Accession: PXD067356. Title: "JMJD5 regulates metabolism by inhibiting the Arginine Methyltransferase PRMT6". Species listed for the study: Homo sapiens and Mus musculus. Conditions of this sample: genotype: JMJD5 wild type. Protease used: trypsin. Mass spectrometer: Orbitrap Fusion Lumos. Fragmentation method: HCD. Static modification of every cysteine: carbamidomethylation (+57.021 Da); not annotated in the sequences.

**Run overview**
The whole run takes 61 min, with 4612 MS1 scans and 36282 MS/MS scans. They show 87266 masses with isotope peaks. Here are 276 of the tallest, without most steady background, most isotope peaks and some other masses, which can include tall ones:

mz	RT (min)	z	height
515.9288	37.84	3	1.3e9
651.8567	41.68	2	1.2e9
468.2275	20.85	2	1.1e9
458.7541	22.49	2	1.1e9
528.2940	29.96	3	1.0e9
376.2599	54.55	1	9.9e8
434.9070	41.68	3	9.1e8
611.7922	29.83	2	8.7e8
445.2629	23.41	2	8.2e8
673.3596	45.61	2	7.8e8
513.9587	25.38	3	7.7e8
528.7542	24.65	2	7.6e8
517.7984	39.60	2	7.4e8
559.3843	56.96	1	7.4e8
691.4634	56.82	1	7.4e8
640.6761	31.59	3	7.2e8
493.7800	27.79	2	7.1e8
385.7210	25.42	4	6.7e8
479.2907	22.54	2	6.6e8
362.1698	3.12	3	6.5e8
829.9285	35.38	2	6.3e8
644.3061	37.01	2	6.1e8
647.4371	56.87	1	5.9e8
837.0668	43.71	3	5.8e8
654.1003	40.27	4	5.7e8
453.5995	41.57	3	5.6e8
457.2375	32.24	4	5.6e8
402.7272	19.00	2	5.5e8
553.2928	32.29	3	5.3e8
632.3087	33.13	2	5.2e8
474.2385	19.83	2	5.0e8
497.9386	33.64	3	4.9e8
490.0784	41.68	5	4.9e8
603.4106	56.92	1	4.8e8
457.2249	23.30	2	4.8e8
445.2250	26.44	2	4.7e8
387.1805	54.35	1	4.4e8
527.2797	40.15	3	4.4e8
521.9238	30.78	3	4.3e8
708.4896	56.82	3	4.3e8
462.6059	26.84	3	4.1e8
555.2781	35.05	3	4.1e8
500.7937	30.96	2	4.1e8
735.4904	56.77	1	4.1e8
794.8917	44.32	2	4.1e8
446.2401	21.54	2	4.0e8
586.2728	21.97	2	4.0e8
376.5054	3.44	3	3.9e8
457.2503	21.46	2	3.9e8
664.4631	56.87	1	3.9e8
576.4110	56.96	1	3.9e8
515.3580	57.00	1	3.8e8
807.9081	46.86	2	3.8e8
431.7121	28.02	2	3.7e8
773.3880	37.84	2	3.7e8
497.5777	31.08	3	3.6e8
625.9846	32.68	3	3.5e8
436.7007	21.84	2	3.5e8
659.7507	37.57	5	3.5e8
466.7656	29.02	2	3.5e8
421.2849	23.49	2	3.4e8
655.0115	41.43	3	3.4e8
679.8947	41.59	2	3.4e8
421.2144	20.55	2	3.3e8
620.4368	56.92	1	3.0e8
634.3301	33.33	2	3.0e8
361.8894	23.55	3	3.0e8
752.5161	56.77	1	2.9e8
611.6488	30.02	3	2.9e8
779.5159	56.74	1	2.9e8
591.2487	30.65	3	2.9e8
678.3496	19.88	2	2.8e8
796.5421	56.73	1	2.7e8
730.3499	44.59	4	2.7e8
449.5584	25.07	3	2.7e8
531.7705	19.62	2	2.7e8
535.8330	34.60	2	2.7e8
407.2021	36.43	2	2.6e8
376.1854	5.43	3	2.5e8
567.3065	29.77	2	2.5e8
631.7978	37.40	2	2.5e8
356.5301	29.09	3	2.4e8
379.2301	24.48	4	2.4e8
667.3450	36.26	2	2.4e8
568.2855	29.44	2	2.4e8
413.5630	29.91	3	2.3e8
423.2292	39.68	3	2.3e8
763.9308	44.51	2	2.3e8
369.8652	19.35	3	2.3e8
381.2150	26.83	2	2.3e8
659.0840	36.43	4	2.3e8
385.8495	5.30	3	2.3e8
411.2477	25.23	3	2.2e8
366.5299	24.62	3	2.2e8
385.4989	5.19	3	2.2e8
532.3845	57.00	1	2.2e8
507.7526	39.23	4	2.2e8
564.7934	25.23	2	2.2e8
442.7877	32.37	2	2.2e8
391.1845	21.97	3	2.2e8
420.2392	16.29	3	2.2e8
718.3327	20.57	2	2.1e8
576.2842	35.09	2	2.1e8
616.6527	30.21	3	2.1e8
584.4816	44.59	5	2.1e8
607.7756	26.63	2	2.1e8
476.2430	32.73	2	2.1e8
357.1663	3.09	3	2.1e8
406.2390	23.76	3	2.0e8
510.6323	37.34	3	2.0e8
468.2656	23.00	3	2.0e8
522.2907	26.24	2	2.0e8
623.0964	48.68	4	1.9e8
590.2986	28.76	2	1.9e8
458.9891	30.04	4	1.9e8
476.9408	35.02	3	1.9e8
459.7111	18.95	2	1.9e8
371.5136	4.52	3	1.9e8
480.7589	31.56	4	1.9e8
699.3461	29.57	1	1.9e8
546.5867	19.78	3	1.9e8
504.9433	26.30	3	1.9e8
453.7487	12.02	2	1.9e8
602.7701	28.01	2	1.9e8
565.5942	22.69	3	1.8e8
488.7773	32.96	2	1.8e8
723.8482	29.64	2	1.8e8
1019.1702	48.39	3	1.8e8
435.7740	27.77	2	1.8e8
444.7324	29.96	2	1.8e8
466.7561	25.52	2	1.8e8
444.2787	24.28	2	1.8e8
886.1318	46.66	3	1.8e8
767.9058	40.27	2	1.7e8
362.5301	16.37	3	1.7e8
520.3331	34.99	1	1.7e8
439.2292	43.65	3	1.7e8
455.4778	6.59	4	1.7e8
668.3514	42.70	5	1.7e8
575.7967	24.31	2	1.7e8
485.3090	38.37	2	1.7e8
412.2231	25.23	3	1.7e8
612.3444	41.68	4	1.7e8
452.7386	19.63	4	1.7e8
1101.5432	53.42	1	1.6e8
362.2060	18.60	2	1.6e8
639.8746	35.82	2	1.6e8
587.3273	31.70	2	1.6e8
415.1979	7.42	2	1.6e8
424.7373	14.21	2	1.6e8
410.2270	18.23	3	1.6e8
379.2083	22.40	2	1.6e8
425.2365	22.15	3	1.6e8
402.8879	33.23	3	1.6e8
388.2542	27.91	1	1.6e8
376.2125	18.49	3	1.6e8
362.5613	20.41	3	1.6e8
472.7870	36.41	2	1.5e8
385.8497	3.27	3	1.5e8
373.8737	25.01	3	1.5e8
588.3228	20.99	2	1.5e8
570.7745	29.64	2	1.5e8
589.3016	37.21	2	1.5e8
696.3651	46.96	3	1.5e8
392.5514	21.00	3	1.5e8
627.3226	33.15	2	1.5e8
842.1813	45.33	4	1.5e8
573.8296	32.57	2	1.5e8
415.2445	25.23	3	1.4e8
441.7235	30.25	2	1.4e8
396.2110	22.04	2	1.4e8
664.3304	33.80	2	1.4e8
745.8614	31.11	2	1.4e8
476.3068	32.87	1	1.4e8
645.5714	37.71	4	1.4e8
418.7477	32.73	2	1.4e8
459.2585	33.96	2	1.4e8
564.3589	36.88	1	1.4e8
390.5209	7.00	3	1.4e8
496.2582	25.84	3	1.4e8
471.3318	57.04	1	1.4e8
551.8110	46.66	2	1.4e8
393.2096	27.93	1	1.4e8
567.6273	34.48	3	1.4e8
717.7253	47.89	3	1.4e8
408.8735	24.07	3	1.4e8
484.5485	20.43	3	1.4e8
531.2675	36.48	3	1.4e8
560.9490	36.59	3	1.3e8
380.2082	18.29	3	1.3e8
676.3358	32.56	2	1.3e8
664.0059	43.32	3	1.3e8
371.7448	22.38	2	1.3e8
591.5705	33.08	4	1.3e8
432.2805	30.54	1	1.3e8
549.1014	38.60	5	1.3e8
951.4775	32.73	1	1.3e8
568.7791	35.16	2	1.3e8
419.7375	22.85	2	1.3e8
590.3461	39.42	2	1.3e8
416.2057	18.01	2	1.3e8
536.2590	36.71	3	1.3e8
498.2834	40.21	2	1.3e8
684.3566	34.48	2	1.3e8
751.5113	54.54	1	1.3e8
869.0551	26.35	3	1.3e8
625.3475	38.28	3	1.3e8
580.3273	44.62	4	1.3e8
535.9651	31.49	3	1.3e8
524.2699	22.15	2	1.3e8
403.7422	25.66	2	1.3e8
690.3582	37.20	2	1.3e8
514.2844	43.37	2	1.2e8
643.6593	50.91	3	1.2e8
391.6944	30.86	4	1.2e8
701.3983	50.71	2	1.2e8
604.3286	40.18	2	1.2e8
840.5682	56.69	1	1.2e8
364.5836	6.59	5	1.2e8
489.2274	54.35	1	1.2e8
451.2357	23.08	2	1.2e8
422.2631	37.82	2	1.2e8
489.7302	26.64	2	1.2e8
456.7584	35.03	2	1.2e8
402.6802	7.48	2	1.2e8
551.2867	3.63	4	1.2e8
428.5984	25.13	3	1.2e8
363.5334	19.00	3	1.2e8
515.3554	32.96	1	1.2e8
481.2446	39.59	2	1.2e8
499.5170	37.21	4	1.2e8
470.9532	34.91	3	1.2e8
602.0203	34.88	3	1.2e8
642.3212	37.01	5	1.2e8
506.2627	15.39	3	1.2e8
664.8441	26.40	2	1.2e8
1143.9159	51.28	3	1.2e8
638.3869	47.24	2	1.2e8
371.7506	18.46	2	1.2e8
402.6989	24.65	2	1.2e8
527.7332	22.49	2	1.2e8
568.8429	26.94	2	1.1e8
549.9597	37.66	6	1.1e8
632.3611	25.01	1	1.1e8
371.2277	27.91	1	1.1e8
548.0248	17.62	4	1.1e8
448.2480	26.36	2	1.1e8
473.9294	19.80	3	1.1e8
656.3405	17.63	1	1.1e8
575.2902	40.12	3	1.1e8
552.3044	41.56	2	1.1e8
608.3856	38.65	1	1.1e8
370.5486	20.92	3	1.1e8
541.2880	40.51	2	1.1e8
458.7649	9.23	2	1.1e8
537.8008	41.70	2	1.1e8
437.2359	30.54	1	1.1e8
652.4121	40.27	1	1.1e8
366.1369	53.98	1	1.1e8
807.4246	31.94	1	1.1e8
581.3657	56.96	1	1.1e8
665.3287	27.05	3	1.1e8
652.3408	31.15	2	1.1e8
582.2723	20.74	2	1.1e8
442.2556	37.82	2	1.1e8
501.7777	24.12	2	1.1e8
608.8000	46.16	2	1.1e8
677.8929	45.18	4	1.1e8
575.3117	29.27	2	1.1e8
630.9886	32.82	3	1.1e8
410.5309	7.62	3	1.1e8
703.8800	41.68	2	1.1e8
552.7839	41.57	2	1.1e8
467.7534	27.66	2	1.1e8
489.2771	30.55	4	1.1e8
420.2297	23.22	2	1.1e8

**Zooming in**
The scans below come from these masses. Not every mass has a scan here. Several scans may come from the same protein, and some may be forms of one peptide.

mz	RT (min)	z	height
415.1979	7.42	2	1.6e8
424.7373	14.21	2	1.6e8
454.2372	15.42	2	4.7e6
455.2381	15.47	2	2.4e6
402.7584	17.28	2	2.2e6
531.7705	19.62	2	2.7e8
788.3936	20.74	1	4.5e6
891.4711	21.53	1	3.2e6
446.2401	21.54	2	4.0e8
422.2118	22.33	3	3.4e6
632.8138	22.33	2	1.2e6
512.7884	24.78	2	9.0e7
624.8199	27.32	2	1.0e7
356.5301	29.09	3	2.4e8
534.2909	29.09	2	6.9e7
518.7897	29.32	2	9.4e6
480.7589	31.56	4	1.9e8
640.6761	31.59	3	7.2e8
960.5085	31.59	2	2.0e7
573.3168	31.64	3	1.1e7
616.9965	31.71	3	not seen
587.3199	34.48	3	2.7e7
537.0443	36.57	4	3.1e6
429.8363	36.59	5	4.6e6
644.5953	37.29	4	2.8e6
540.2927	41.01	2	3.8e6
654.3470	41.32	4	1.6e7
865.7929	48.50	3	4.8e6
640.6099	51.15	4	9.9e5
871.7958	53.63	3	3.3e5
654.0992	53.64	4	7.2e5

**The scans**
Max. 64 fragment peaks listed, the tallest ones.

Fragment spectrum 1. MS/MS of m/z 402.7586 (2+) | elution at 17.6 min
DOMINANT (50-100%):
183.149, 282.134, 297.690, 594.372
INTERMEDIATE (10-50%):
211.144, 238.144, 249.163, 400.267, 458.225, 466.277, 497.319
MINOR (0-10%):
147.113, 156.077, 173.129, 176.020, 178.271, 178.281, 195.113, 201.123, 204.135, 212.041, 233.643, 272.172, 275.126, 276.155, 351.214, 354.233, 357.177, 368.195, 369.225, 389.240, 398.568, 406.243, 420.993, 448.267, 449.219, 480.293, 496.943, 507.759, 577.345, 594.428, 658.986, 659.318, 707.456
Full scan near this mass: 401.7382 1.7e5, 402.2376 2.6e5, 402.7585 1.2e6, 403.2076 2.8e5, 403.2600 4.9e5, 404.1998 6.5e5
Plausible peptides:
1. PLPPPRK | very strong
Protein: Pre-mRNA-splicing factor ISY1 homolog (ISY1, Q9ULR0)
Fragment assignments: 147.113 y1 | 183.149 a2 | 195.113 internal-PP | 211.144 b2 | 249.163 y4(2+) | 297.690 y5(2+) | 351.214 internal-PPR | 354.233 y6(2+) | 400.267 y3 | 448.267 internal-PPPR | 480.293 y4-NH3 | 497.319 y4 | 577.345 y5-NH3 | 594.372 y5 | 707.456 y6

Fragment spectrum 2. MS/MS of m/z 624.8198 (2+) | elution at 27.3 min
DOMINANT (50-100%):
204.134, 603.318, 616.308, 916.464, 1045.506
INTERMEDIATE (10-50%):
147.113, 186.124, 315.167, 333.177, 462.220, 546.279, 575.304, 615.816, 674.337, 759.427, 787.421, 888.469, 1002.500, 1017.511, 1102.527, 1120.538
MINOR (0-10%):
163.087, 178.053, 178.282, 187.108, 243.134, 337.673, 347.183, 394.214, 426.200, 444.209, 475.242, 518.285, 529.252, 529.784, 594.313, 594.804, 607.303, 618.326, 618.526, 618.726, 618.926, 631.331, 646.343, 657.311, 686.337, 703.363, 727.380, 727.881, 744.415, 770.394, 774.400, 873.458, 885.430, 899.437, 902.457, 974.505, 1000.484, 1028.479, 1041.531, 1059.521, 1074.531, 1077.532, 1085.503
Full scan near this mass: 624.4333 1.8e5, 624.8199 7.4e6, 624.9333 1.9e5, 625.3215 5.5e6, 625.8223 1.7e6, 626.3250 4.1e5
Plausible peptides:
1. (carb)-FRQAQLEEGK | strong
Protein: Pre-mRNA-splicing factor ISY1 homolog (ISY1, Q9ULR0)
Fragment assignments: 147.113 y1 | 163.087 a1 | 186.124 y2-H2O | 187.108 y2-NH3 | 204.134 y2 | 243.134 internal-LE | 315.167 y3-H2O | 333.177 y3 | 337.673 b5(2+) | 347.183 b2 | 394.214 b6(2+) | 444.209 y4-H2O | 462.220 y4 | 475.242 b3 | 518.285 a4 | 529.252 b4-NH3 | 529.784 y9(2+) | 546.279 b4 | 575.304 y5 | 615.816 precursor-H2O(2+) | 616.308 precursor-NH3(2+) | 646.343 a5 | 657.311 b5-NH3 | 674.337 b5 | 686.337 y6-NH3 | 703.363 y6 | 759.427 a6 | 770.394 b6-NH3 | 774.400 y7 | 787.421 b6 | 885.430 y8-NH3 | 888.469 a7 | 899.437 b7-NH3 | 902.457 y8 | 916.464 b7 | 1017.511 a8 | 1028.479 b8-NH3 | 1041.531 y9-NH3 | 1045.506 b8 | 1074.531 a9 | 1085.503 b9-NH3 | 1102.527 b9

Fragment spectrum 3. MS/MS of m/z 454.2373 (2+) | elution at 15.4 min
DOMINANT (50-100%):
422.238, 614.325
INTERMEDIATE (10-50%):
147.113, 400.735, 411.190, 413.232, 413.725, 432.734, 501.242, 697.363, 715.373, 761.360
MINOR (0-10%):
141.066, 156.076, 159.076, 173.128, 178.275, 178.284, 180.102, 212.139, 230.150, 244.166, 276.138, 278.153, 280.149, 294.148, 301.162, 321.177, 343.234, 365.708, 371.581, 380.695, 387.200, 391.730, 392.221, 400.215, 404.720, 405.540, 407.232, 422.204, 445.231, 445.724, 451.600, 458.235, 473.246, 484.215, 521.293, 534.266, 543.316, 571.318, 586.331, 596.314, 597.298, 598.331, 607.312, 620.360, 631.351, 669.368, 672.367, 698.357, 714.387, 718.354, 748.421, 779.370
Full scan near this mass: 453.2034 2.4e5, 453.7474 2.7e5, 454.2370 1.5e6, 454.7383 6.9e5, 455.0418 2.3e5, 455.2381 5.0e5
Plausible peptides:
1. (carb)-TRAELM(ox)K | strong
Protein: Pre-mRNA-splicing factor ISY1 homolog (ISY1, Q9ULR0)
Fragment assignments: 147.113 y1 | 230.150 y2-CH4SO | 276.138 y2-H2O | 294.148 y2 | 301.162 b2 | 343.234 y3-CH4SO | 407.232 y3 | 422.238 precursor-CH4SO(2+) | 445.231 precursor-H2O(2+) | 445.724 precursor-NH3(2+) | 473.246 a4 | 484.215 b4-NH3 | 501.242 b4 | 543.316 y5-CH4SO | 586.331 a5 | 596.314 b5-H2O | 597.298 b5-NH3 | 607.312 y5 | 614.325 b5 | 697.363 b6-CH4SO | 761.360 b6

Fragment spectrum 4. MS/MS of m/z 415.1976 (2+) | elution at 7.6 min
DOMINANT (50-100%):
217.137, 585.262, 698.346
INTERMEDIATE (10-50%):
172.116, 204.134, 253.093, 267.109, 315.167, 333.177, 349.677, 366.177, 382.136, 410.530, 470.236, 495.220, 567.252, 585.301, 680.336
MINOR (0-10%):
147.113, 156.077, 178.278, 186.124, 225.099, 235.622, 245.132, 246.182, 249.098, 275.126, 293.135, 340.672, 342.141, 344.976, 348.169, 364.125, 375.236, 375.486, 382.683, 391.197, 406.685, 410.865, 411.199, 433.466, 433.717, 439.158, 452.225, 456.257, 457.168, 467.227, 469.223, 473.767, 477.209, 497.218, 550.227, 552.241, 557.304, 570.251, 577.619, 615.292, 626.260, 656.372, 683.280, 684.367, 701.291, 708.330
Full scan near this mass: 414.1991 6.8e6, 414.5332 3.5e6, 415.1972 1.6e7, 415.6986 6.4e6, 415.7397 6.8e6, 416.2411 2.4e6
Plausible peptides:
1. MLDHEGK | very strong
Protein: Pre-mRNA-splicing factor ISY1 homolog (ISY1, Q9ULR0)
Fragment assignments: 147.113 y1 | 186.124 y2-H2O | 204.134 y2 | 217.137 a2 | 225.099 internal-DH-CO | 235.622 y4(2+) | 245.132 b2 | 249.098 internal-HE-H2O | 253.093 internal-DH | 267.109 internal-HE | 293.135 y5(2+) | 315.167 y3-H2O | 333.177 y3 | 340.672 y6-H2O(2+) | 342.141 b6(2+) | 349.677 y6(2+) | 364.125 internal-DHE-H2O | 366.177 internal-LDH | 382.136 internal-DHE | 406.685 precursor-NH3(2+) | 439.158 internal-DHEG | 452.225 y4-H2O | 469.223 a4 | 470.236 y4 | 495.220 internal-LDHE | 497.218 b4 | 567.252 y5-H2O | 585.262 y5 | 626.260 b5 | 680.336 y6-H2O | 683.280 b6 | 698.346 y6

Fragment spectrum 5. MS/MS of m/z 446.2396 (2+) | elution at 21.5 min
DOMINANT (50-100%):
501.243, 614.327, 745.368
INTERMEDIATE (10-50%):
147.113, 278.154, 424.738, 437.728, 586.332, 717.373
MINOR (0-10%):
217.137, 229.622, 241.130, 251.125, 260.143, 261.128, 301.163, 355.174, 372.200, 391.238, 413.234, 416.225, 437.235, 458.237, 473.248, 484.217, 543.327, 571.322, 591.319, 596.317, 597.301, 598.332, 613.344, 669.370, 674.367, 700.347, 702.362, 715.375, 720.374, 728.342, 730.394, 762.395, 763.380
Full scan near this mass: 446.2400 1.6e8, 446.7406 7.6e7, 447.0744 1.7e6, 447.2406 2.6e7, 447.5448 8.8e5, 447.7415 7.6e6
Relative to scan 3, the neutral mass is about 16.00 Da lighter. Shared peaks include that scan's b2, b4, b5 and y1. Shifted by that mass: that scan's b6 to 745.368, y2 to 278.154, y3 to 391.238, y5 to 591.319.
Plausible peptides:
1. (carb)-TRAELMK | strong
Protein: Pre-mRNA-splicing factor ISY1 homolog (ISY1, Q9ULR0)
Fragment assignments: 147.113 y1 | 251.125 b4(2+) | 260.143 y2-H2O | 261.128 y2-NH3 | 278.154 y2 | 301.163 b2 | 355.174 b3-NH3 | 372.200 b3 | 391.238 y3 | 437.235 precursor-H2O(2+) | 437.728 precursor-NH3(2+) | 473.248 a4 | 484.217 b4-NH3 | 501.243 b4 | 586.332 a5 | 591.319 y5 | 596.317 b5-H2O | 597.301 b5-NH3 | 614.327 b5 | 717.373 a6 | 728.342 b6-NH3 | 730.394 y6-NH3 | 745.368 b6

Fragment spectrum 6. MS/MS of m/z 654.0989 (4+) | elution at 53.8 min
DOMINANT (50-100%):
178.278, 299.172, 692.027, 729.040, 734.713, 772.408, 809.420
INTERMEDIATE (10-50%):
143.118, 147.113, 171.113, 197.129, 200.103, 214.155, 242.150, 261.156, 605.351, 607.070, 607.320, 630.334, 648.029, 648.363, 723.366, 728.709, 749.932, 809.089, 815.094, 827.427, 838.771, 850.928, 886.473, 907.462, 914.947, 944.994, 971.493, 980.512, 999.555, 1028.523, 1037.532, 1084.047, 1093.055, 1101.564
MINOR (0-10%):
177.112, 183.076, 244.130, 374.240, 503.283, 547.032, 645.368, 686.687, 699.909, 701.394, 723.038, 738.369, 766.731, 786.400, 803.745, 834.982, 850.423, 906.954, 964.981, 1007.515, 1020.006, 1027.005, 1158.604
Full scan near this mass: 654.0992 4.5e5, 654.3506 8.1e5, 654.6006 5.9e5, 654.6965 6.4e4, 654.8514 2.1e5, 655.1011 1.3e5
Plausible peptides:
1. VAQIQNAGLGEFRIRDLNDEINK | very strong
Protein: Pre-mRNA-splicing factor ISY1 homolog (ISY1, Q9ULR0)
Fragment assignments: 143.118 a2 | 147.113 y1 | 171.113 b2 | 200.103 internal-AQ | 214.155 internal-QI-CO | 242.150 internal-QI | 244.130 y2-NH3 | 261.156 y2 | 299.172 b3 | 374.240 y3 | 503.283 y4 | 630.334 y16(3+) | 692.027 y18(3+) | 734.713 y19(3+) | 772.408 y20(3+) | 815.094 y21(3+) | 827.427 y7-H2O | 838.771 y22(3+) | 944.994 y16(2+) | 980.512 y17(2+) | 1028.523 y18-H2O(2+) | 1037.532 y18(2+) | 1093.055 y19-NH3(2+) | 1101.564 y19(2+)

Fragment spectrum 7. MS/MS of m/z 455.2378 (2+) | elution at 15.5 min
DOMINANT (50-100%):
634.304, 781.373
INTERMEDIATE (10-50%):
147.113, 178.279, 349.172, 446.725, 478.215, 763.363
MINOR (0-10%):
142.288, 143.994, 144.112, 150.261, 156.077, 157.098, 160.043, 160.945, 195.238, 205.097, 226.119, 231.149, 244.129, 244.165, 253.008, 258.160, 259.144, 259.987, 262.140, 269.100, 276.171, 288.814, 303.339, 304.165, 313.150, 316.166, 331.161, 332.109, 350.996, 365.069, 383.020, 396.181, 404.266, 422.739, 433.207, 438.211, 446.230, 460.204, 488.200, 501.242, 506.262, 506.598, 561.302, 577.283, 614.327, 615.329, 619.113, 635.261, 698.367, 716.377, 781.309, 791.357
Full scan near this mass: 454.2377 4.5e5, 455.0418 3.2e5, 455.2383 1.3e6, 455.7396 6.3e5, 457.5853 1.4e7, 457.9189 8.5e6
Plausible peptides:
1. KFGVESDK | very strong
Protein: Pericentriolar material 1 protein (PCM1, Q15154)
Fragment assignments: 147.113 y1 | 157.098 internal-GV | 205.097 internal-FG | 244.129 y2-H2O | 258.160 b2-H2O | 259.144 b2-NH3 | 262.140 y2 | 276.171 b2 | 304.165 internal-FGV | 316.166 b3-NH3 | 331.161 y3-H2O | 332.109 internal-ESD | 349.172 y3 | 433.207 internal-FGVE | 446.230 precursor-H2O(2+) | 446.725 precursor-NH3(2+) | 460.204 y4-H2O | 478.215 y4 | 561.302 b5 | 577.283 y5 | 634.304 y6 | 763.363 b7 | 781.373 y7

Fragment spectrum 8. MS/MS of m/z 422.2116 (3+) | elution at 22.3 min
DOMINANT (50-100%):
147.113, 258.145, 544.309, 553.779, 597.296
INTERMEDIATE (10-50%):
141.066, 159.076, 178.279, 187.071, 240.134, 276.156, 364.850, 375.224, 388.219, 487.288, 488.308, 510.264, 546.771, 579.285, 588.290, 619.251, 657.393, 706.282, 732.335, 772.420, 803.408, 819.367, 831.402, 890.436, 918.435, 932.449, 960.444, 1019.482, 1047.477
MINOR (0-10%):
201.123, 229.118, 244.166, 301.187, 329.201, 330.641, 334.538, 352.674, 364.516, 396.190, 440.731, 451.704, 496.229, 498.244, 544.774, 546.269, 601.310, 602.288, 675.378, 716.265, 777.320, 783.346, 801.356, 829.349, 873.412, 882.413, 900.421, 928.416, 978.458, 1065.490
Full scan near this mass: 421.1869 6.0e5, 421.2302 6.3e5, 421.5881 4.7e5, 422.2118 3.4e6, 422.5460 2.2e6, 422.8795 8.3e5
Plausible peptides:
1. ASSMREDLVEK | very strong
Protein: Pericentriolar material 1 protein (PCM1, Q15154)
Fragment assignments: 141.066 b2-H2O | 147.113 y1 | 159.076 b2 | 258.145 y2-H2O | 276.156 y2 | 375.224 y3 | 488.308 y4 | 510.264 y8(2+) | 544.774 y9-H2O(2+) | 553.779 y9(2+) | 588.290 y10-H2O(2+) | 597.296 y10(2+) | 777.320 b7

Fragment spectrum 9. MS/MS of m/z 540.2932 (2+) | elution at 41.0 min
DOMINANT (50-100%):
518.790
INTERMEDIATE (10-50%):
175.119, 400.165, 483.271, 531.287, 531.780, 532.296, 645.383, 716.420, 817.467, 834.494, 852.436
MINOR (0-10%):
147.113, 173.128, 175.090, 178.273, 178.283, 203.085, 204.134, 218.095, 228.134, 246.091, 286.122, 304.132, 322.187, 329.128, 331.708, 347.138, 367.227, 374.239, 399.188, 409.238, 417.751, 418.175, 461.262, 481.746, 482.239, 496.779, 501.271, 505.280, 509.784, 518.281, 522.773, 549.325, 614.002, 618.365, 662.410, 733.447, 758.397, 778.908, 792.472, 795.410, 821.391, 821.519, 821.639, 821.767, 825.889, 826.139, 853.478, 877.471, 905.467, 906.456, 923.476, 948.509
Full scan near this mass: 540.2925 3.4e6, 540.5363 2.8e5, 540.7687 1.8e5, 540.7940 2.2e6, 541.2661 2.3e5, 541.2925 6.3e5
Plausible peptides:
1. (carb)-AMTALARFR | strong
Protein: Pre-mRNA-splicing factor ISY1 homolog (ISY1, Q9ULR0)
Fragment assignments: 175.119 y1 | 218.095 a2 | 246.091 b2 | 286.122 internal-MTA-H2O | 304.132 internal-MTA | 322.187 y2 | 329.128 b3-H2O | 331.708 y5(2+) | 347.138 b3 | 367.227 y6(2+) | 400.165 b4-H2O | 409.238 y7-NH3(2+) | 417.751 y7(2+) | 418.175 b4 | 461.262 y3-NH3 | 483.271 y8(2+) | 531.287 precursor-H2O(2+) | 531.780 precursor-NH3(2+) | 532.296 y4-NH3 | 549.325 y4 | 645.383 y5-NH3 | 662.410 y5 | 716.420 y6-NH3 | 733.447 y6 | 758.397 b7 | 817.467 y7-NH3 | 834.494 y7 | 877.471 a8 | 905.467 b8 | 948.509 y8-NH3

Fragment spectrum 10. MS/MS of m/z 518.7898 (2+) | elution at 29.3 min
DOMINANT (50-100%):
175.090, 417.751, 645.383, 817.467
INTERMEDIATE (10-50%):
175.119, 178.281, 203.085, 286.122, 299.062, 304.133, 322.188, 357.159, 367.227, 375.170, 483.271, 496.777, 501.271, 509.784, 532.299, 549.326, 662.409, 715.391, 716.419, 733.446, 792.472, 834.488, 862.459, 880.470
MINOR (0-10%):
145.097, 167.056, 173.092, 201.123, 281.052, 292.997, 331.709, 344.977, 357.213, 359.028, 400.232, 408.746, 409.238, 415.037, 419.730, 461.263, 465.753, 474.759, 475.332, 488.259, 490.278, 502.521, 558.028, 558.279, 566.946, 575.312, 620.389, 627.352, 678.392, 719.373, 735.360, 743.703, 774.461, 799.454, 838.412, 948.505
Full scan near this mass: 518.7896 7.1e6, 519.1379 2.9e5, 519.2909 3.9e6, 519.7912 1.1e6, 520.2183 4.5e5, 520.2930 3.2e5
Compared with scan 9, the neutral mass is about 43.01 Da lighter. Recurring here: scan 9's y4, y5, y5(2+), y6, y6(2+), y7, y7(2+) and y8(2+). Moved by the same mass: that scan's b2 to 203.085, b3 to 304.133, b4 to 375.170, b7 to 715.391, b8 to 862.459.
Plausible peptides:
1. AMTALARFR | very strong
Protein: Pre-mRNA-splicing factor ISY1 homolog (ISY1, Q9ULR0)
Fragment assignments: 145.097 internal-TA-CO | 173.092 internal-TA | 175.090 a2 | 175.119 y1 | 203.085 b2 | 286.122 b3-H2O | 304.133 b3 | 322.188 y2 | 331.709 y5(2+) | 357.159 b4-H2O | 357.213 internal-TALA | 367.227 y6(2+) | 375.170 b4 | 408.746 y7-H2O(2+) | 409.238 y7-NH3(2+) | 417.751 y7(2+) | 461.263 y3-NH3 | 474.759 y8-NH3(2+) | 483.271 y8(2+) | 488.259 b5 | 509.784 precursor-H2O(2+) | 532.299 y4-NH3 | 549.326 y4 | 645.383 y5-NH3 | 662.409 y5 | 715.391 b7 | 716.419 y6-NH3 | 733.446 y6 | 817.467 y7-NH3 | 834.488 y7 | 862.459 b8 | 948.505 y8-NH3

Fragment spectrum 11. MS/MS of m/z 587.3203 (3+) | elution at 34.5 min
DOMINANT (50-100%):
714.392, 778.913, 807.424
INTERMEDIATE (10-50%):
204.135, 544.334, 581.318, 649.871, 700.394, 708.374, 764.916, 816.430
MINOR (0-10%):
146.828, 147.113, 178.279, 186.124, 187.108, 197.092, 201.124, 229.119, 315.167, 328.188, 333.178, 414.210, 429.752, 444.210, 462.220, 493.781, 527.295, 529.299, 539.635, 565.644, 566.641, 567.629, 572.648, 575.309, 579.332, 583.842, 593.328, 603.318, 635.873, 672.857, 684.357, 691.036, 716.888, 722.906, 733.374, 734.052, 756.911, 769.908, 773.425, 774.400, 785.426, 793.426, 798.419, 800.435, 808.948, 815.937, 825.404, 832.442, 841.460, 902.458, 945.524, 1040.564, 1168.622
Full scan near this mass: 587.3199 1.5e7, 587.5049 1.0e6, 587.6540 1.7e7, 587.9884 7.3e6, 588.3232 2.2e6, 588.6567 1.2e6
Compared with scan 2, the neutral mass is about 511.31 Da heavier. Recurring here: that scan's y1, y2, y3, y4, y5, y7 and y8. Moved by the same mass, divided by the ion's charge: that scan's b5(2+) to 593.328 (b10(2+) here), b6(2+) to 649.871 (b11(2+) here).
Plausible peptides:
1. (ac)-TALARFRQAQLEEGK | very strong
Protein: Pre-mRNA-splicing factor ISY1 homolog (ISY1, Q9ULR0)
Fragment assignments: 147.113 y1 | 186.124 y2-H2O | 187.108 a2 | 197.092 b2-H2O | 204.135 y2 | 315.167 y3-H2O | 328.188 b3 | 333.178 y3 | 429.752 b7(2+) | 444.210 y4-H2O | 462.220 y4 | 493.781 b8(2+) | 529.299 b9(2+) | 539.635 y14(3+) | 575.309 y5 | 581.318 precursor-H2O(3+) | 593.328 b10(2+) | 603.318 y10(2+) | 649.871 b11(2+) | 672.857 y11-NH3(2+) | 708.374 y12-NH3(2+) | 714.392 b12(2+) | 716.888 y12(2+) | 764.916 y13-NH3(2+) | 769.908 b13-H2O(2+) | 773.425 y13(2+) | 774.400 y7 | 778.913 b13(2+) | 798.419 b14-H2O(2+) | 800.435 y14-NH3(2+) | 807.424 b14(2+) | 808.948 y14(2+) | 902.458 y8 | 1040.564 b9-NH3 | 1168.622 b10-NH3

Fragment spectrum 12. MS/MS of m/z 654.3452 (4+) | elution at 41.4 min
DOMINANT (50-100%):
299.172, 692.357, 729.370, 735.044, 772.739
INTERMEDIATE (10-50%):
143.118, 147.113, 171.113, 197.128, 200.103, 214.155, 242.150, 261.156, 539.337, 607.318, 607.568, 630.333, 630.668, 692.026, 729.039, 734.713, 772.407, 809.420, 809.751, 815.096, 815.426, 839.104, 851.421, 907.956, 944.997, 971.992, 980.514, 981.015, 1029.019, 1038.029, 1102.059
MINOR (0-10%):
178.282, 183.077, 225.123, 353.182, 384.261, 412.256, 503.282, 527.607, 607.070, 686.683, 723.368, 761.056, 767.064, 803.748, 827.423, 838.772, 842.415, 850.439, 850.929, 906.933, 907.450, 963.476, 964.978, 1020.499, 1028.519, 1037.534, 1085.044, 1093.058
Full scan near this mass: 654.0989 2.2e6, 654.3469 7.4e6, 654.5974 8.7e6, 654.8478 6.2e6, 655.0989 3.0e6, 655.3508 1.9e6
Relative to scan 6, the neutral mass is about 0.99 Da heavier. Recurring here: that scan's b2, b3, y1, y2, y4, y16(2+), y16(3+) and y17(2+). Shifted by that mass, divided by the ion's charge: that scan's y18(2+) to 1038.029, y18(3+) to 692.357, y19(2+) to 1102.059, y19(3+) to 735.044, y20(3+) to 772.739.
Plausible peptides:
1. VAQIQN(deam)AGLGEFRIRDLNDEINK | moderate
Protein: Pre-mRNA-splicing factor ISY1 homolog (ISY1, Q9ULR0), if the peptide is right
Fragment assignments: 143.118 a2 | 147.113 y1 | 171.113 b2 | 200.103 internal-AQ | 214.155 internal-QI-CO | 242.150 internal-QI | 261.156 y2 | 299.172 b3 | 384.261 a4 | 412.256 b4 | 503.282 y4 | 630.333 y16(3+) | 630.668 y16(3+)+i | 692.357 y18(3+) | 735.044 y19(3+) | 772.739 y20(3+) | 815.426 y21(3+) | 827.423 y7-H2O | 839.104 y22(3+) | 944.997 y16(2+) | 980.514 y17(2+) | 981.015 y17(2+)+i | 1029.019 y18-H2O(2+) | 1038.029 y18(2+) | 1093.058 y19-H2O(2+) | 1102.059 y19(2+)

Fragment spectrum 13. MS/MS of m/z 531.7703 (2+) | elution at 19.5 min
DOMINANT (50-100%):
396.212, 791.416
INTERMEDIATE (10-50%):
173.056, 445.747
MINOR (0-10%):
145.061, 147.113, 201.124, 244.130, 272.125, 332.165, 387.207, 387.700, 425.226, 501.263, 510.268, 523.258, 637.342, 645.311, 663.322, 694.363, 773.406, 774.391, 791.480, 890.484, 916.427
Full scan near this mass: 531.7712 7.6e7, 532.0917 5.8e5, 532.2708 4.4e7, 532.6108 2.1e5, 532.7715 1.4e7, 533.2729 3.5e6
Plausible peptides:
1. (carb)-EVPGNRGYK | strong
Protein: Pre-mRNA-splicing factor ISY1 homolog (ISY1, Q9ULR0)
Fragment assignments: 145.061 a1 | 147.113 y1 | 173.056 b1 | 244.130 a2 | 272.125 b2 | 387.700 y7-NH3(2+) | 396.212 y7(2+) | 425.226 internal-PGNR | 445.747 y8(2+) | 523.258 precursor-NH3(2+) | 637.342 y5 | 645.311 internal-PGNRGY | 694.363 y6 | 774.391 y7-NH3 | 791.416 y7 | 890.484 y8 | 916.427 b8

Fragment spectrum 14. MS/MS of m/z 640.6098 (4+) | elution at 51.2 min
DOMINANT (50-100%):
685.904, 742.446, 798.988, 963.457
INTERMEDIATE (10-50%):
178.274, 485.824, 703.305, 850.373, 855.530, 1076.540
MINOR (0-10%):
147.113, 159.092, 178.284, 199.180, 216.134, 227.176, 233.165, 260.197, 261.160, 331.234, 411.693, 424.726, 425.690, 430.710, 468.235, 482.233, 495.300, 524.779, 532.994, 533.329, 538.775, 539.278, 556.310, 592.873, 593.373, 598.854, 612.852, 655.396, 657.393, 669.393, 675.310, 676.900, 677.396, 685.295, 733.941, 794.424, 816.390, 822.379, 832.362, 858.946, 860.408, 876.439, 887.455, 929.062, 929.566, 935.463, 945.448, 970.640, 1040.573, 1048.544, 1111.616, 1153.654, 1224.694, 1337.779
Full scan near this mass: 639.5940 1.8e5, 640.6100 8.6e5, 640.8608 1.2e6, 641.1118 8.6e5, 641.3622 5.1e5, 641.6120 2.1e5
Plausible peptides: no confident match

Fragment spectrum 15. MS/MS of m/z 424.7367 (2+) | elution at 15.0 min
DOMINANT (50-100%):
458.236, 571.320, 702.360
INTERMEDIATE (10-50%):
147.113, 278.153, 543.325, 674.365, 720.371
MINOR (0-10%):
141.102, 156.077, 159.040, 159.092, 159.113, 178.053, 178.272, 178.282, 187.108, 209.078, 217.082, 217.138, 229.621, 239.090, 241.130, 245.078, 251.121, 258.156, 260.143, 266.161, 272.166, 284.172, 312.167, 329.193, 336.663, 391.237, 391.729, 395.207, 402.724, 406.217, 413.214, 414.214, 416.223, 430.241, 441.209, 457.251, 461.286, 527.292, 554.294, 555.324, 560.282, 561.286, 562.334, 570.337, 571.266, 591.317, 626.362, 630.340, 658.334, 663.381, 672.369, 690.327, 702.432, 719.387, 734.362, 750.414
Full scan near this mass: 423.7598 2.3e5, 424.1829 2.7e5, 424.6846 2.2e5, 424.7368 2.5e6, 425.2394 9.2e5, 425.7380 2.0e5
Against scan 5, this peptide measures about 43.01 Da lighter. The peaks in common include that scan's y1, y2, y3 and y5. Shifted by that mass, divided by the ion's charge: scan 5's b2 to 258.156, b3 to 329.193, b4 to 458.236, b4(2+) to 229.621, b5 to 571.320.
Plausible peptides:
1. TRAELMK | very strong
Protein: Pre-mRNA-splicing factor ISY1 homolog (ISY1, Q9ULR0)
Fragment assignments: 147.113 y1 | 229.621 b4(2+) | 241.130 b2-NH3 | 258.156 b2 | 260.143 y2-H2O | 278.153 y2 | 312.167 b3-NH3 | 329.193 b3 | 391.237 y3 | 416.223 precursor-NH3(2+) | 430.241 a4 | 441.209 b4-NH3 | 458.236 b4 | 543.325 a5 | 554.294 b5-NH3 | 571.320 b5 | 591.317 y5 | 674.365 a6 | 702.360 b6

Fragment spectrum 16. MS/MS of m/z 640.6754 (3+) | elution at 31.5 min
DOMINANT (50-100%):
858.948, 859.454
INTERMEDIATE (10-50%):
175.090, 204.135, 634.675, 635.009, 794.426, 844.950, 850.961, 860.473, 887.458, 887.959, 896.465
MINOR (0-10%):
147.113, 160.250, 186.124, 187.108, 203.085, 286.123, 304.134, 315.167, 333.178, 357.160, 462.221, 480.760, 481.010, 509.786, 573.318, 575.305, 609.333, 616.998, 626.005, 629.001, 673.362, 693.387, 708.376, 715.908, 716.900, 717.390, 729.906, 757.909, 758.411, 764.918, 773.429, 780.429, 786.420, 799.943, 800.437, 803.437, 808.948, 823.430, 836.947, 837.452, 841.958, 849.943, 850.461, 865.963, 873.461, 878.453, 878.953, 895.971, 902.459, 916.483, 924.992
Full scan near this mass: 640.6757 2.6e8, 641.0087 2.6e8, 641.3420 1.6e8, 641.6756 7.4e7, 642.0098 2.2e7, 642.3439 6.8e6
Relative to scan 10, this peptide measures about 883.44 Da heavier. The peaks in common include scan 10's b2 and b3. Shifted by that mass, divided by the ion's charge: scan 10's y5(2+) to 773.429 (y13(2+) here), y6(2+) to 808.948 (y14(2+) here), y8(2+) to 924.992 (y16(2+) here).
Plausible peptides:
1. AMTALARFRQAQLEEGK | very strong
Protein: Pre-mRNA-splicing factor ISY1 homolog (ISY1, Q9ULR0)
Fragment assignments: 147.113 y1 | 175.090 a2 | 186.124 y2-H2O | 187.108 y2-NH3 | 203.085 b2 | 204.135 y2 | 286.123 b3-H2O | 304.134 b3 | 315.167 y3-H2O | 333.178 y3 | 357.160 b4-H2O | 462.221 y4 | 509.786 b9(2+) | 573.318 y15(3+) | 575.305 y5 | 609.333 b11(2+) | 616.998 y16(3+) | 634.675 precursor-H2O(3+) | 635.009 precursor-H2O(3+)+i | 673.362 b12(2+) | 708.376 y12-NH3(2+) | 729.906 b13(2+) | 764.918 y13-NH3(2+) | 773.429 y13(2+) | 794.426 b14(2+) | 799.943 y14-H2O(2+) | 800.437 y14-NH3(2+) | 808.948 y14(2+) | 849.943 b15-H2O(2+) | 850.461 y15-H2O(2+) | 850.961 y15-NH3(2+) | 858.948 b15(2+) | 859.454 b15(2+)+i | 878.453 b16-H2O(2+) | 878.953 b16-NH3(2+) | 887.458 b16(2+) | 887.959 b16(2+)+i | 902.459 y8 | 916.483 y16-NH3(2+) | 924.992 y16(2+)

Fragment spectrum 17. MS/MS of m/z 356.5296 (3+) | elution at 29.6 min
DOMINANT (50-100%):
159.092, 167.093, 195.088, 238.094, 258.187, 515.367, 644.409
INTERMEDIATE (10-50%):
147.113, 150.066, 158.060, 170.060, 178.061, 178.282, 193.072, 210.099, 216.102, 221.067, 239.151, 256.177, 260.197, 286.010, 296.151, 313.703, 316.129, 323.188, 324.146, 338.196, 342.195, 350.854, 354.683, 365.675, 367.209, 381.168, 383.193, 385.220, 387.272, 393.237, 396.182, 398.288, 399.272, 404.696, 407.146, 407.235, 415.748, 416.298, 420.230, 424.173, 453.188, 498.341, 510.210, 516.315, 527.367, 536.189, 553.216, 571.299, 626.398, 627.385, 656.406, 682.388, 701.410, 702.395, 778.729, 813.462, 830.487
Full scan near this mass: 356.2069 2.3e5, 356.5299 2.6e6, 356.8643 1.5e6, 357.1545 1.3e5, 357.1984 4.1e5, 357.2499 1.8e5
Plausible peptides:
1. (carb)-GHWEVRIK | strong
Protein: Pre-mRNA-splicing factor ISY1 homolog (ISY1, Q9ULR0)
Fragment assignments: 147.113 y1 | 159.092 W immonium | 210.099 a2 | 238.094 b2 | 256.177 internal-VR | 258.187 y4(2+) | 260.197 y2 | 296.151 internal-HW-CO | 313.703 y5-H2O(2+) | 316.129 internal-WE | 323.188 y7(3+) | 324.146 internal-HW | 350.854 precursor-NH3(3+) | 367.209 internal-EVR-H2O | 385.220 internal-EVR | 396.182 a3 | 398.288 y3-H2O | 399.272 y3-NH3 | 404.696 b6(2+) | 407.235 y6-NH3(2+) | 415.748 y6(2+) | 416.298 y3 | 424.173 b3 | 453.188 internal-HWE | 498.341 y4-NH3 | 515.367 y4 | 553.216 b4 | 571.299 internal-WEVR | 626.398 y5-H2O | 627.385 y5-NH3 | 644.409 y5 | 813.462 y6-NH3 | 830.487 y6

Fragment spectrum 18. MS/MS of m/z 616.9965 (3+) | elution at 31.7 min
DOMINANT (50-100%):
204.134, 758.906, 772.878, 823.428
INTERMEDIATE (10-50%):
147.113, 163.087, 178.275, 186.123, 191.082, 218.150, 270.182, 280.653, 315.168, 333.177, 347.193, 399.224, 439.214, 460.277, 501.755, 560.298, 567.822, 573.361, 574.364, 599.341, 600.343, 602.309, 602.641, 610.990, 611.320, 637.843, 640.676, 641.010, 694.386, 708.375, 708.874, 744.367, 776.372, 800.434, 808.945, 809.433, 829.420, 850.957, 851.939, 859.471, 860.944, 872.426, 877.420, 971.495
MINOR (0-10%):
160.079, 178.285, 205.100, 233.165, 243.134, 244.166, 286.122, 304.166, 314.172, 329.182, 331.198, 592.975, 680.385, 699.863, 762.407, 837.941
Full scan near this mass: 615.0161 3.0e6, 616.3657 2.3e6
Compared with scan 16, this peptide measures about 71.04 Da lighter. Shared peaks include scan 16's y1, y2, y3 and y14(2+). Shifted by that mass, divided by the ion's charge: scan 16's b12(2+) to 637.843 (b11(2+) here), b13(2+) to 694.386 (b12(2+) here), b14(2+) to 758.906 (b13(2+) here), b15(2+) to 823.428 (b14(2+) here), b16(2+) to 851.939 (b15(2+) here).
Plausible peptides:
1. MTALARFRQAQLEEGK | strong
Protein: Pre-mRNA-splicing factor ISY1 homolog (ISY1, Q9ULR0)
Fragment assignments: 147.113 y1 | 186.123 y2-H2O | 204.134 y2 | 205.100 a2 | 286.122 b3-H2O | 315.168 y3-H2O | 333.177 y3 | 460.277 internal-RFR | 610.990 precursor-H2O(3+) | 611.320 precursor-NH3(3+) | 637.843 b11(2+) | 694.386 b12(2+) | 708.375 y12-NH3(2+) | 708.874 y12-NH3(2+)+i | 758.906 b13(2+) | 800.434 y14-NH3(2+) | 808.945 y14(2+) | 823.428 b14(2+) | 850.957 y15-NH3(2+) | 851.939 b15(2+) | 859.471 y15(2+)

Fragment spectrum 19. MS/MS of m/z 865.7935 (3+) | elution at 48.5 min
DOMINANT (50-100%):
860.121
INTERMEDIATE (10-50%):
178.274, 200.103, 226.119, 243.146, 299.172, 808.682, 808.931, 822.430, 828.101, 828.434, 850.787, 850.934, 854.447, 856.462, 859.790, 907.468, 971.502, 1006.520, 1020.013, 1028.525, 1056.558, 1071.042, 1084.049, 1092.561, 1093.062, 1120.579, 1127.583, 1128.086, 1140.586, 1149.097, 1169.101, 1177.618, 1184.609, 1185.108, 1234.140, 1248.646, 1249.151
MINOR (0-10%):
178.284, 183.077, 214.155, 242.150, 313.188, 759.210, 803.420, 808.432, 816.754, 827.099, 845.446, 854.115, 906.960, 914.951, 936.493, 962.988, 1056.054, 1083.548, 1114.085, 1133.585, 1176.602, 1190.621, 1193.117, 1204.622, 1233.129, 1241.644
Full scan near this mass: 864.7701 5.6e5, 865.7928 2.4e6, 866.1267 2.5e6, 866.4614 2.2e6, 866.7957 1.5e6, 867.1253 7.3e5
Plausible peptides: no peptide assigned

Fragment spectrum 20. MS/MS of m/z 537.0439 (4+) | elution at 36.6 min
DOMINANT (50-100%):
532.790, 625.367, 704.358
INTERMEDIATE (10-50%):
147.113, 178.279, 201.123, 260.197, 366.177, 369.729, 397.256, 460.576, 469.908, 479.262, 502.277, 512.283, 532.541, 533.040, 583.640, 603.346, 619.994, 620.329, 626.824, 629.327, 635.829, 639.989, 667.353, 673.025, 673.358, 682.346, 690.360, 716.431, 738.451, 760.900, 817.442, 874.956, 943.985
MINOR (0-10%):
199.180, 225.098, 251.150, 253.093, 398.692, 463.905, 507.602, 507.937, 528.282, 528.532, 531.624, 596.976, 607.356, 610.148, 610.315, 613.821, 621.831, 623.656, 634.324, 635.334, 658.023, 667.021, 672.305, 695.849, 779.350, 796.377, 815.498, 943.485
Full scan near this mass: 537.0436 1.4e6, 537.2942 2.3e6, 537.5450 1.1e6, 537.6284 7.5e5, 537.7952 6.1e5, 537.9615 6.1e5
Plausible peptides:
1. NERSANVERLTHLIDHLK | strong
Protein: Pericentriolar material 1 protein (PCM1, Q15154)
Fragment assignments: 147.113 y1 | 225.098 internal-DH-CO | 251.150 internal-HL | 253.093 internal-DH | 260.197 y2 | 366.177 internal-IDH | 369.729 y6(2+) | 397.256 y3 | 469.908 b12(3+) | 479.262 internal-HLID | 507.602 b13(3+) | 507.937 b13(3+)+i | 512.283 y4 | 532.541 precursor-H2O(4+) | 532.790 precursor-NH3(4+) | 533.040 precursor-NH3(4+)+i | 583.640 b15(3+) | 607.356 y5-H2O | 625.367 y5 | 626.824 b11-H2O(2+) | 629.327 b16(3+) | 635.829 b11(2+) | 667.021 b17(3+) | 667.353 b17(3+)+i | 672.305 b6 | 695.849 b12-NH3(2+) | 704.358 b12(2+) | 738.451 y6 | 760.900 b13(2+) | 817.442 b14(2+) | 874.956 b15(2+) | 943.485 b16(2+) | 943.985 b16(2+)+i

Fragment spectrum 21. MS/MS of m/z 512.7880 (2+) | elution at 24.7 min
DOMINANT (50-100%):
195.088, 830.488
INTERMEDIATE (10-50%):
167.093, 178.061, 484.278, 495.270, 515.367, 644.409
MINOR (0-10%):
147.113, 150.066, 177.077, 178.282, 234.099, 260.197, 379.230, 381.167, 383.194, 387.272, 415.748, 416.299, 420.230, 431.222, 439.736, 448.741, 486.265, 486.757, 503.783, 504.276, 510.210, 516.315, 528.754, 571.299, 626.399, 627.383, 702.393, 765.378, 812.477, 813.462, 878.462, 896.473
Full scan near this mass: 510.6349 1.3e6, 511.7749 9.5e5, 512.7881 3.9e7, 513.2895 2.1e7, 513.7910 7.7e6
Compared with scan 17, the neutral mass is about 43.01 Da lighter. Shared peaks include that scan's y1, y2, y3, y4, y5, y6 and y6(2+). Shifted by that mass, divided by the ion's charge: that scan's b2 to 195.088, b3 to 381.167, b4 to 510.210, b6(2+) to 383.194.
Plausible peptides:
1. GHWEVRIK | very strong
Protein: Pre-mRNA-splicing factor ISY1 homolog (ISY1, Q9ULR0)
Fragment assignments: 147.113 y1 | 167.093 a2 | 177.077 b2-H2O | 195.088 b2 | 260.197 y2 | 381.167 b3 | 383.194 b6(2+) | 415.748 y6(2+) | 416.299 y3 | 431.222 b7-NH3(2+) | 439.736 b7(2+) | 484.278 y7(2+) | 503.783 precursor-H2O(2+) | 504.276 precursor-NH3(2+) | 510.210 b4 | 515.367 y4 | 571.299 internal-WEVR | 626.399 y5-H2O | 627.383 y5-NH3 | 644.409 y5 | 765.378 b6 | 812.477 y6-H2O | 813.462 y6-NH3 | 830.488 y6 | 878.462 b7

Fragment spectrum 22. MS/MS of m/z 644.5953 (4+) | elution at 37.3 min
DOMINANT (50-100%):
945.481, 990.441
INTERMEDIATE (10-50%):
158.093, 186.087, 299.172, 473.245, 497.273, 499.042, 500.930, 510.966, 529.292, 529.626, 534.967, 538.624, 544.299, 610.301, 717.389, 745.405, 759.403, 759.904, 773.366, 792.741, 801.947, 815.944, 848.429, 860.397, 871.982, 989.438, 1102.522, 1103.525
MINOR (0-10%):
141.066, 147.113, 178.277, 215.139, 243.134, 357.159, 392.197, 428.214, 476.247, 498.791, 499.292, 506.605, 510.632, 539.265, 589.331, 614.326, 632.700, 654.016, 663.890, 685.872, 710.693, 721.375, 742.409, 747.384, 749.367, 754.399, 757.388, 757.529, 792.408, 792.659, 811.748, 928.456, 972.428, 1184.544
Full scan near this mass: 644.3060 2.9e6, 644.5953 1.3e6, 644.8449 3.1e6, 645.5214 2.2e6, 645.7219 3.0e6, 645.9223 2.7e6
Plausible peptides:
1. RQLSENRKPFNFLPMQINTNK | strong
Protein: Pericentriolar material 1 protein (PCM1, Q15154)
Fragment assignments: 147.113 y1 | 357.159 internal-PMQ | 473.245 y8(2+) | 476.247 y4 | 506.605 b12(3+) | 544.299 b13(3+) | 589.331 y5 | 614.326 b5 | 685.872 b11(2+) | 717.389 y6 | 759.403 b12(2+) | 759.904 b12(2+)+i | 815.944 b13(2+) | 848.429 y7 | 928.456 y8-NH3 | 945.481 y8
Probable co-eluting peptide: NALESYAFNMK, charge 2, m/z 644.31; its peaks: 186.087 b2 | 299.172 b3 | 392.197 y3 | 428.214 b4 | 539.265 y4 | 610.301 y5 | 773.366 y6 | 860.397 y7 | 989.438 y8 | 1102.522 y9

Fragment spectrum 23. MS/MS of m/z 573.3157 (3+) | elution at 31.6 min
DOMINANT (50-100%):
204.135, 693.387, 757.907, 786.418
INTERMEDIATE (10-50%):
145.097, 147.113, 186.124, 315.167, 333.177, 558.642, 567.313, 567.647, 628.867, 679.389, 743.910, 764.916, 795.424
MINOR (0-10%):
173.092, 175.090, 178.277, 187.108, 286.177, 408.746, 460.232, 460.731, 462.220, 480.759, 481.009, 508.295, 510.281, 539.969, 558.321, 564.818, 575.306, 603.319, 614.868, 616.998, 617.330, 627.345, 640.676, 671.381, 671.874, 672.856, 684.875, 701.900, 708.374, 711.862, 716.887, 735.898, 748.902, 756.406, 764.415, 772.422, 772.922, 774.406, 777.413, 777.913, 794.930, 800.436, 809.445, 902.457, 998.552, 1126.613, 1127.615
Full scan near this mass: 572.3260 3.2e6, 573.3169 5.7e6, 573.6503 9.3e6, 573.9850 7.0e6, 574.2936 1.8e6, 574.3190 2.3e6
Against scan 11, the neutral mass is about 42.01 Da lighter. The peaks in common include that scan's y2, y3, y4, y5, y7, y8, y10(2+) and y12(2+). Moved by the same mass, divided by the ion's charge: that scan's b3 to 286.177, b7(2+) to 408.746, b9(2+) to 508.295, b11(2+) to 628.867, b12(2+) to 693.387.
Plausible peptides:
1. TALARFRQAQLEEGK | very strong
Protein: Pre-mRNA-splicing factor ISY1 homolog (ISY1, Q9ULR0)
Fragment assignments: 145.097 a2 | 147.113 y1 | 173.092 b2 | 186.124 y2-H2O | 187.108 y2-NH3 | 204.135 y2 | 286.177 b3 | 315.167 y3-H2O | 333.177 y3 | 408.746 b7(2+) | 462.220 y4 | 508.295 b9(2+) | 567.313 precursor-H2O(3+) | 567.647 precursor-NH3(3+) | 575.306 y5 | 603.319 y10(2+) | 628.867 b11(2+) | 672.856 y11-NH3(2+) | 684.875 b12-NH3(2+) | 693.387 b12(2+) | 708.374 y12-NH3(2+) | 716.887 y12(2+) | 748.902 b13-H2O(2+) | 757.907 b13(2+) | 764.916 y13-NH3(2+) | 774.406 y7 | 777.413 b14-H2O(2+) | 777.913 b14-NH3(2+) | 786.418 b14(2+) | 800.436 y14-NH3(2+) | 902.457 y8 | 998.552 b9-NH3 | 1126.613 b10-NH3 | 1127.615 b10-NH3+i

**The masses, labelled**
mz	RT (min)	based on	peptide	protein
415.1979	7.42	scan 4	MLDHEGK	ISY1
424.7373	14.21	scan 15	TRAELMK	ISY1
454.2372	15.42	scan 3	(carb)-TRAELM(ox)K	ISY1
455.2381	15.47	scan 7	KFGVESDK	PCM1
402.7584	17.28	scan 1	PLPPPRK	ISY1
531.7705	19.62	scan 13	(carb)-EVPGNRGYK	ISY1
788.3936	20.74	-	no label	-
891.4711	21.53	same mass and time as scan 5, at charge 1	(carb)-TRAELMK	ISY1
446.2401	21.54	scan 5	(carb)-TRAELMK	ISY1
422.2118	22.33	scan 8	ASSMREDLVEK	PCM1
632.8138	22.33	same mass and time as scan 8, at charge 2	ASSMREDLVEK	PCM1
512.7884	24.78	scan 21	GHWEVRIK	ISY1
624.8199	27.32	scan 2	(carb)-FRQAQLEEGK	ISY1
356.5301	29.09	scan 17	(carb)-GHWEVRIK	ISY1
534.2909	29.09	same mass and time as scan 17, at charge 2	(carb)-GHWEVRIK	ISY1
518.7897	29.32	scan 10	AMTALARFR	ISY1
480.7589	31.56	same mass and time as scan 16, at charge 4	AMTALARFRQAQLEEGK	ISY1
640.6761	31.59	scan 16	AMTALARFRQAQLEEGK	ISY1
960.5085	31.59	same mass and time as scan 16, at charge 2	AMTALARFRQAQLEEGK	ISY1
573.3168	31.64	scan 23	TALARFRQAQLEEGK	ISY1
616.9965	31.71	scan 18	MTALARFRQAQLEEGK	ISY1
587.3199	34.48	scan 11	(ac)-TALARFRQAQLEEGK	ISY1
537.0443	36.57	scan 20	NERSANVERLTHLIDHLK	PCM1
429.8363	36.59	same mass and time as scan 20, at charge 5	NERSANVERLTHLIDHLK	PCM1
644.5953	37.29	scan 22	RQLSENRKPFNFLPMQINTNK	PCM1
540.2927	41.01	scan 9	(carb)-AMTALARFR	ISY1
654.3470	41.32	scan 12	VAQIQN(deam)AGLGEFRIRDLNDEINK (uncertain)	ISY1, if the peptide is right
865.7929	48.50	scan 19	no label	-
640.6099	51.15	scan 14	no label	-
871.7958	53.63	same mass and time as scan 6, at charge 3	VAQIQNAGLGEFRIRDLNDEINK	ISY1
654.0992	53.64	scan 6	VAQIQNAGLGEFRIRDLNDEINK	ISY1

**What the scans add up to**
- Scans 1, 2, 3, 4, 5, 6, 9, 10, 11, 13, 15, 16, 17, 18, 21 and 23: 11 peptides of Pre-mRNA-splicing factor ISY1 homolog (ISY1, Q9ULR0). These scans cover residues 8-24, 57-79, 85-92, 106-121 and 140-153 of its 285 residues. Scan 12 may belong here too.
- Scans 7, 8, 20 and 22: 4 peptides of Pericentriolar material 1 protein (PCM1, Q15154). These scans cover residues 51-58, 132-152 and 219-247 of its 2024 residues.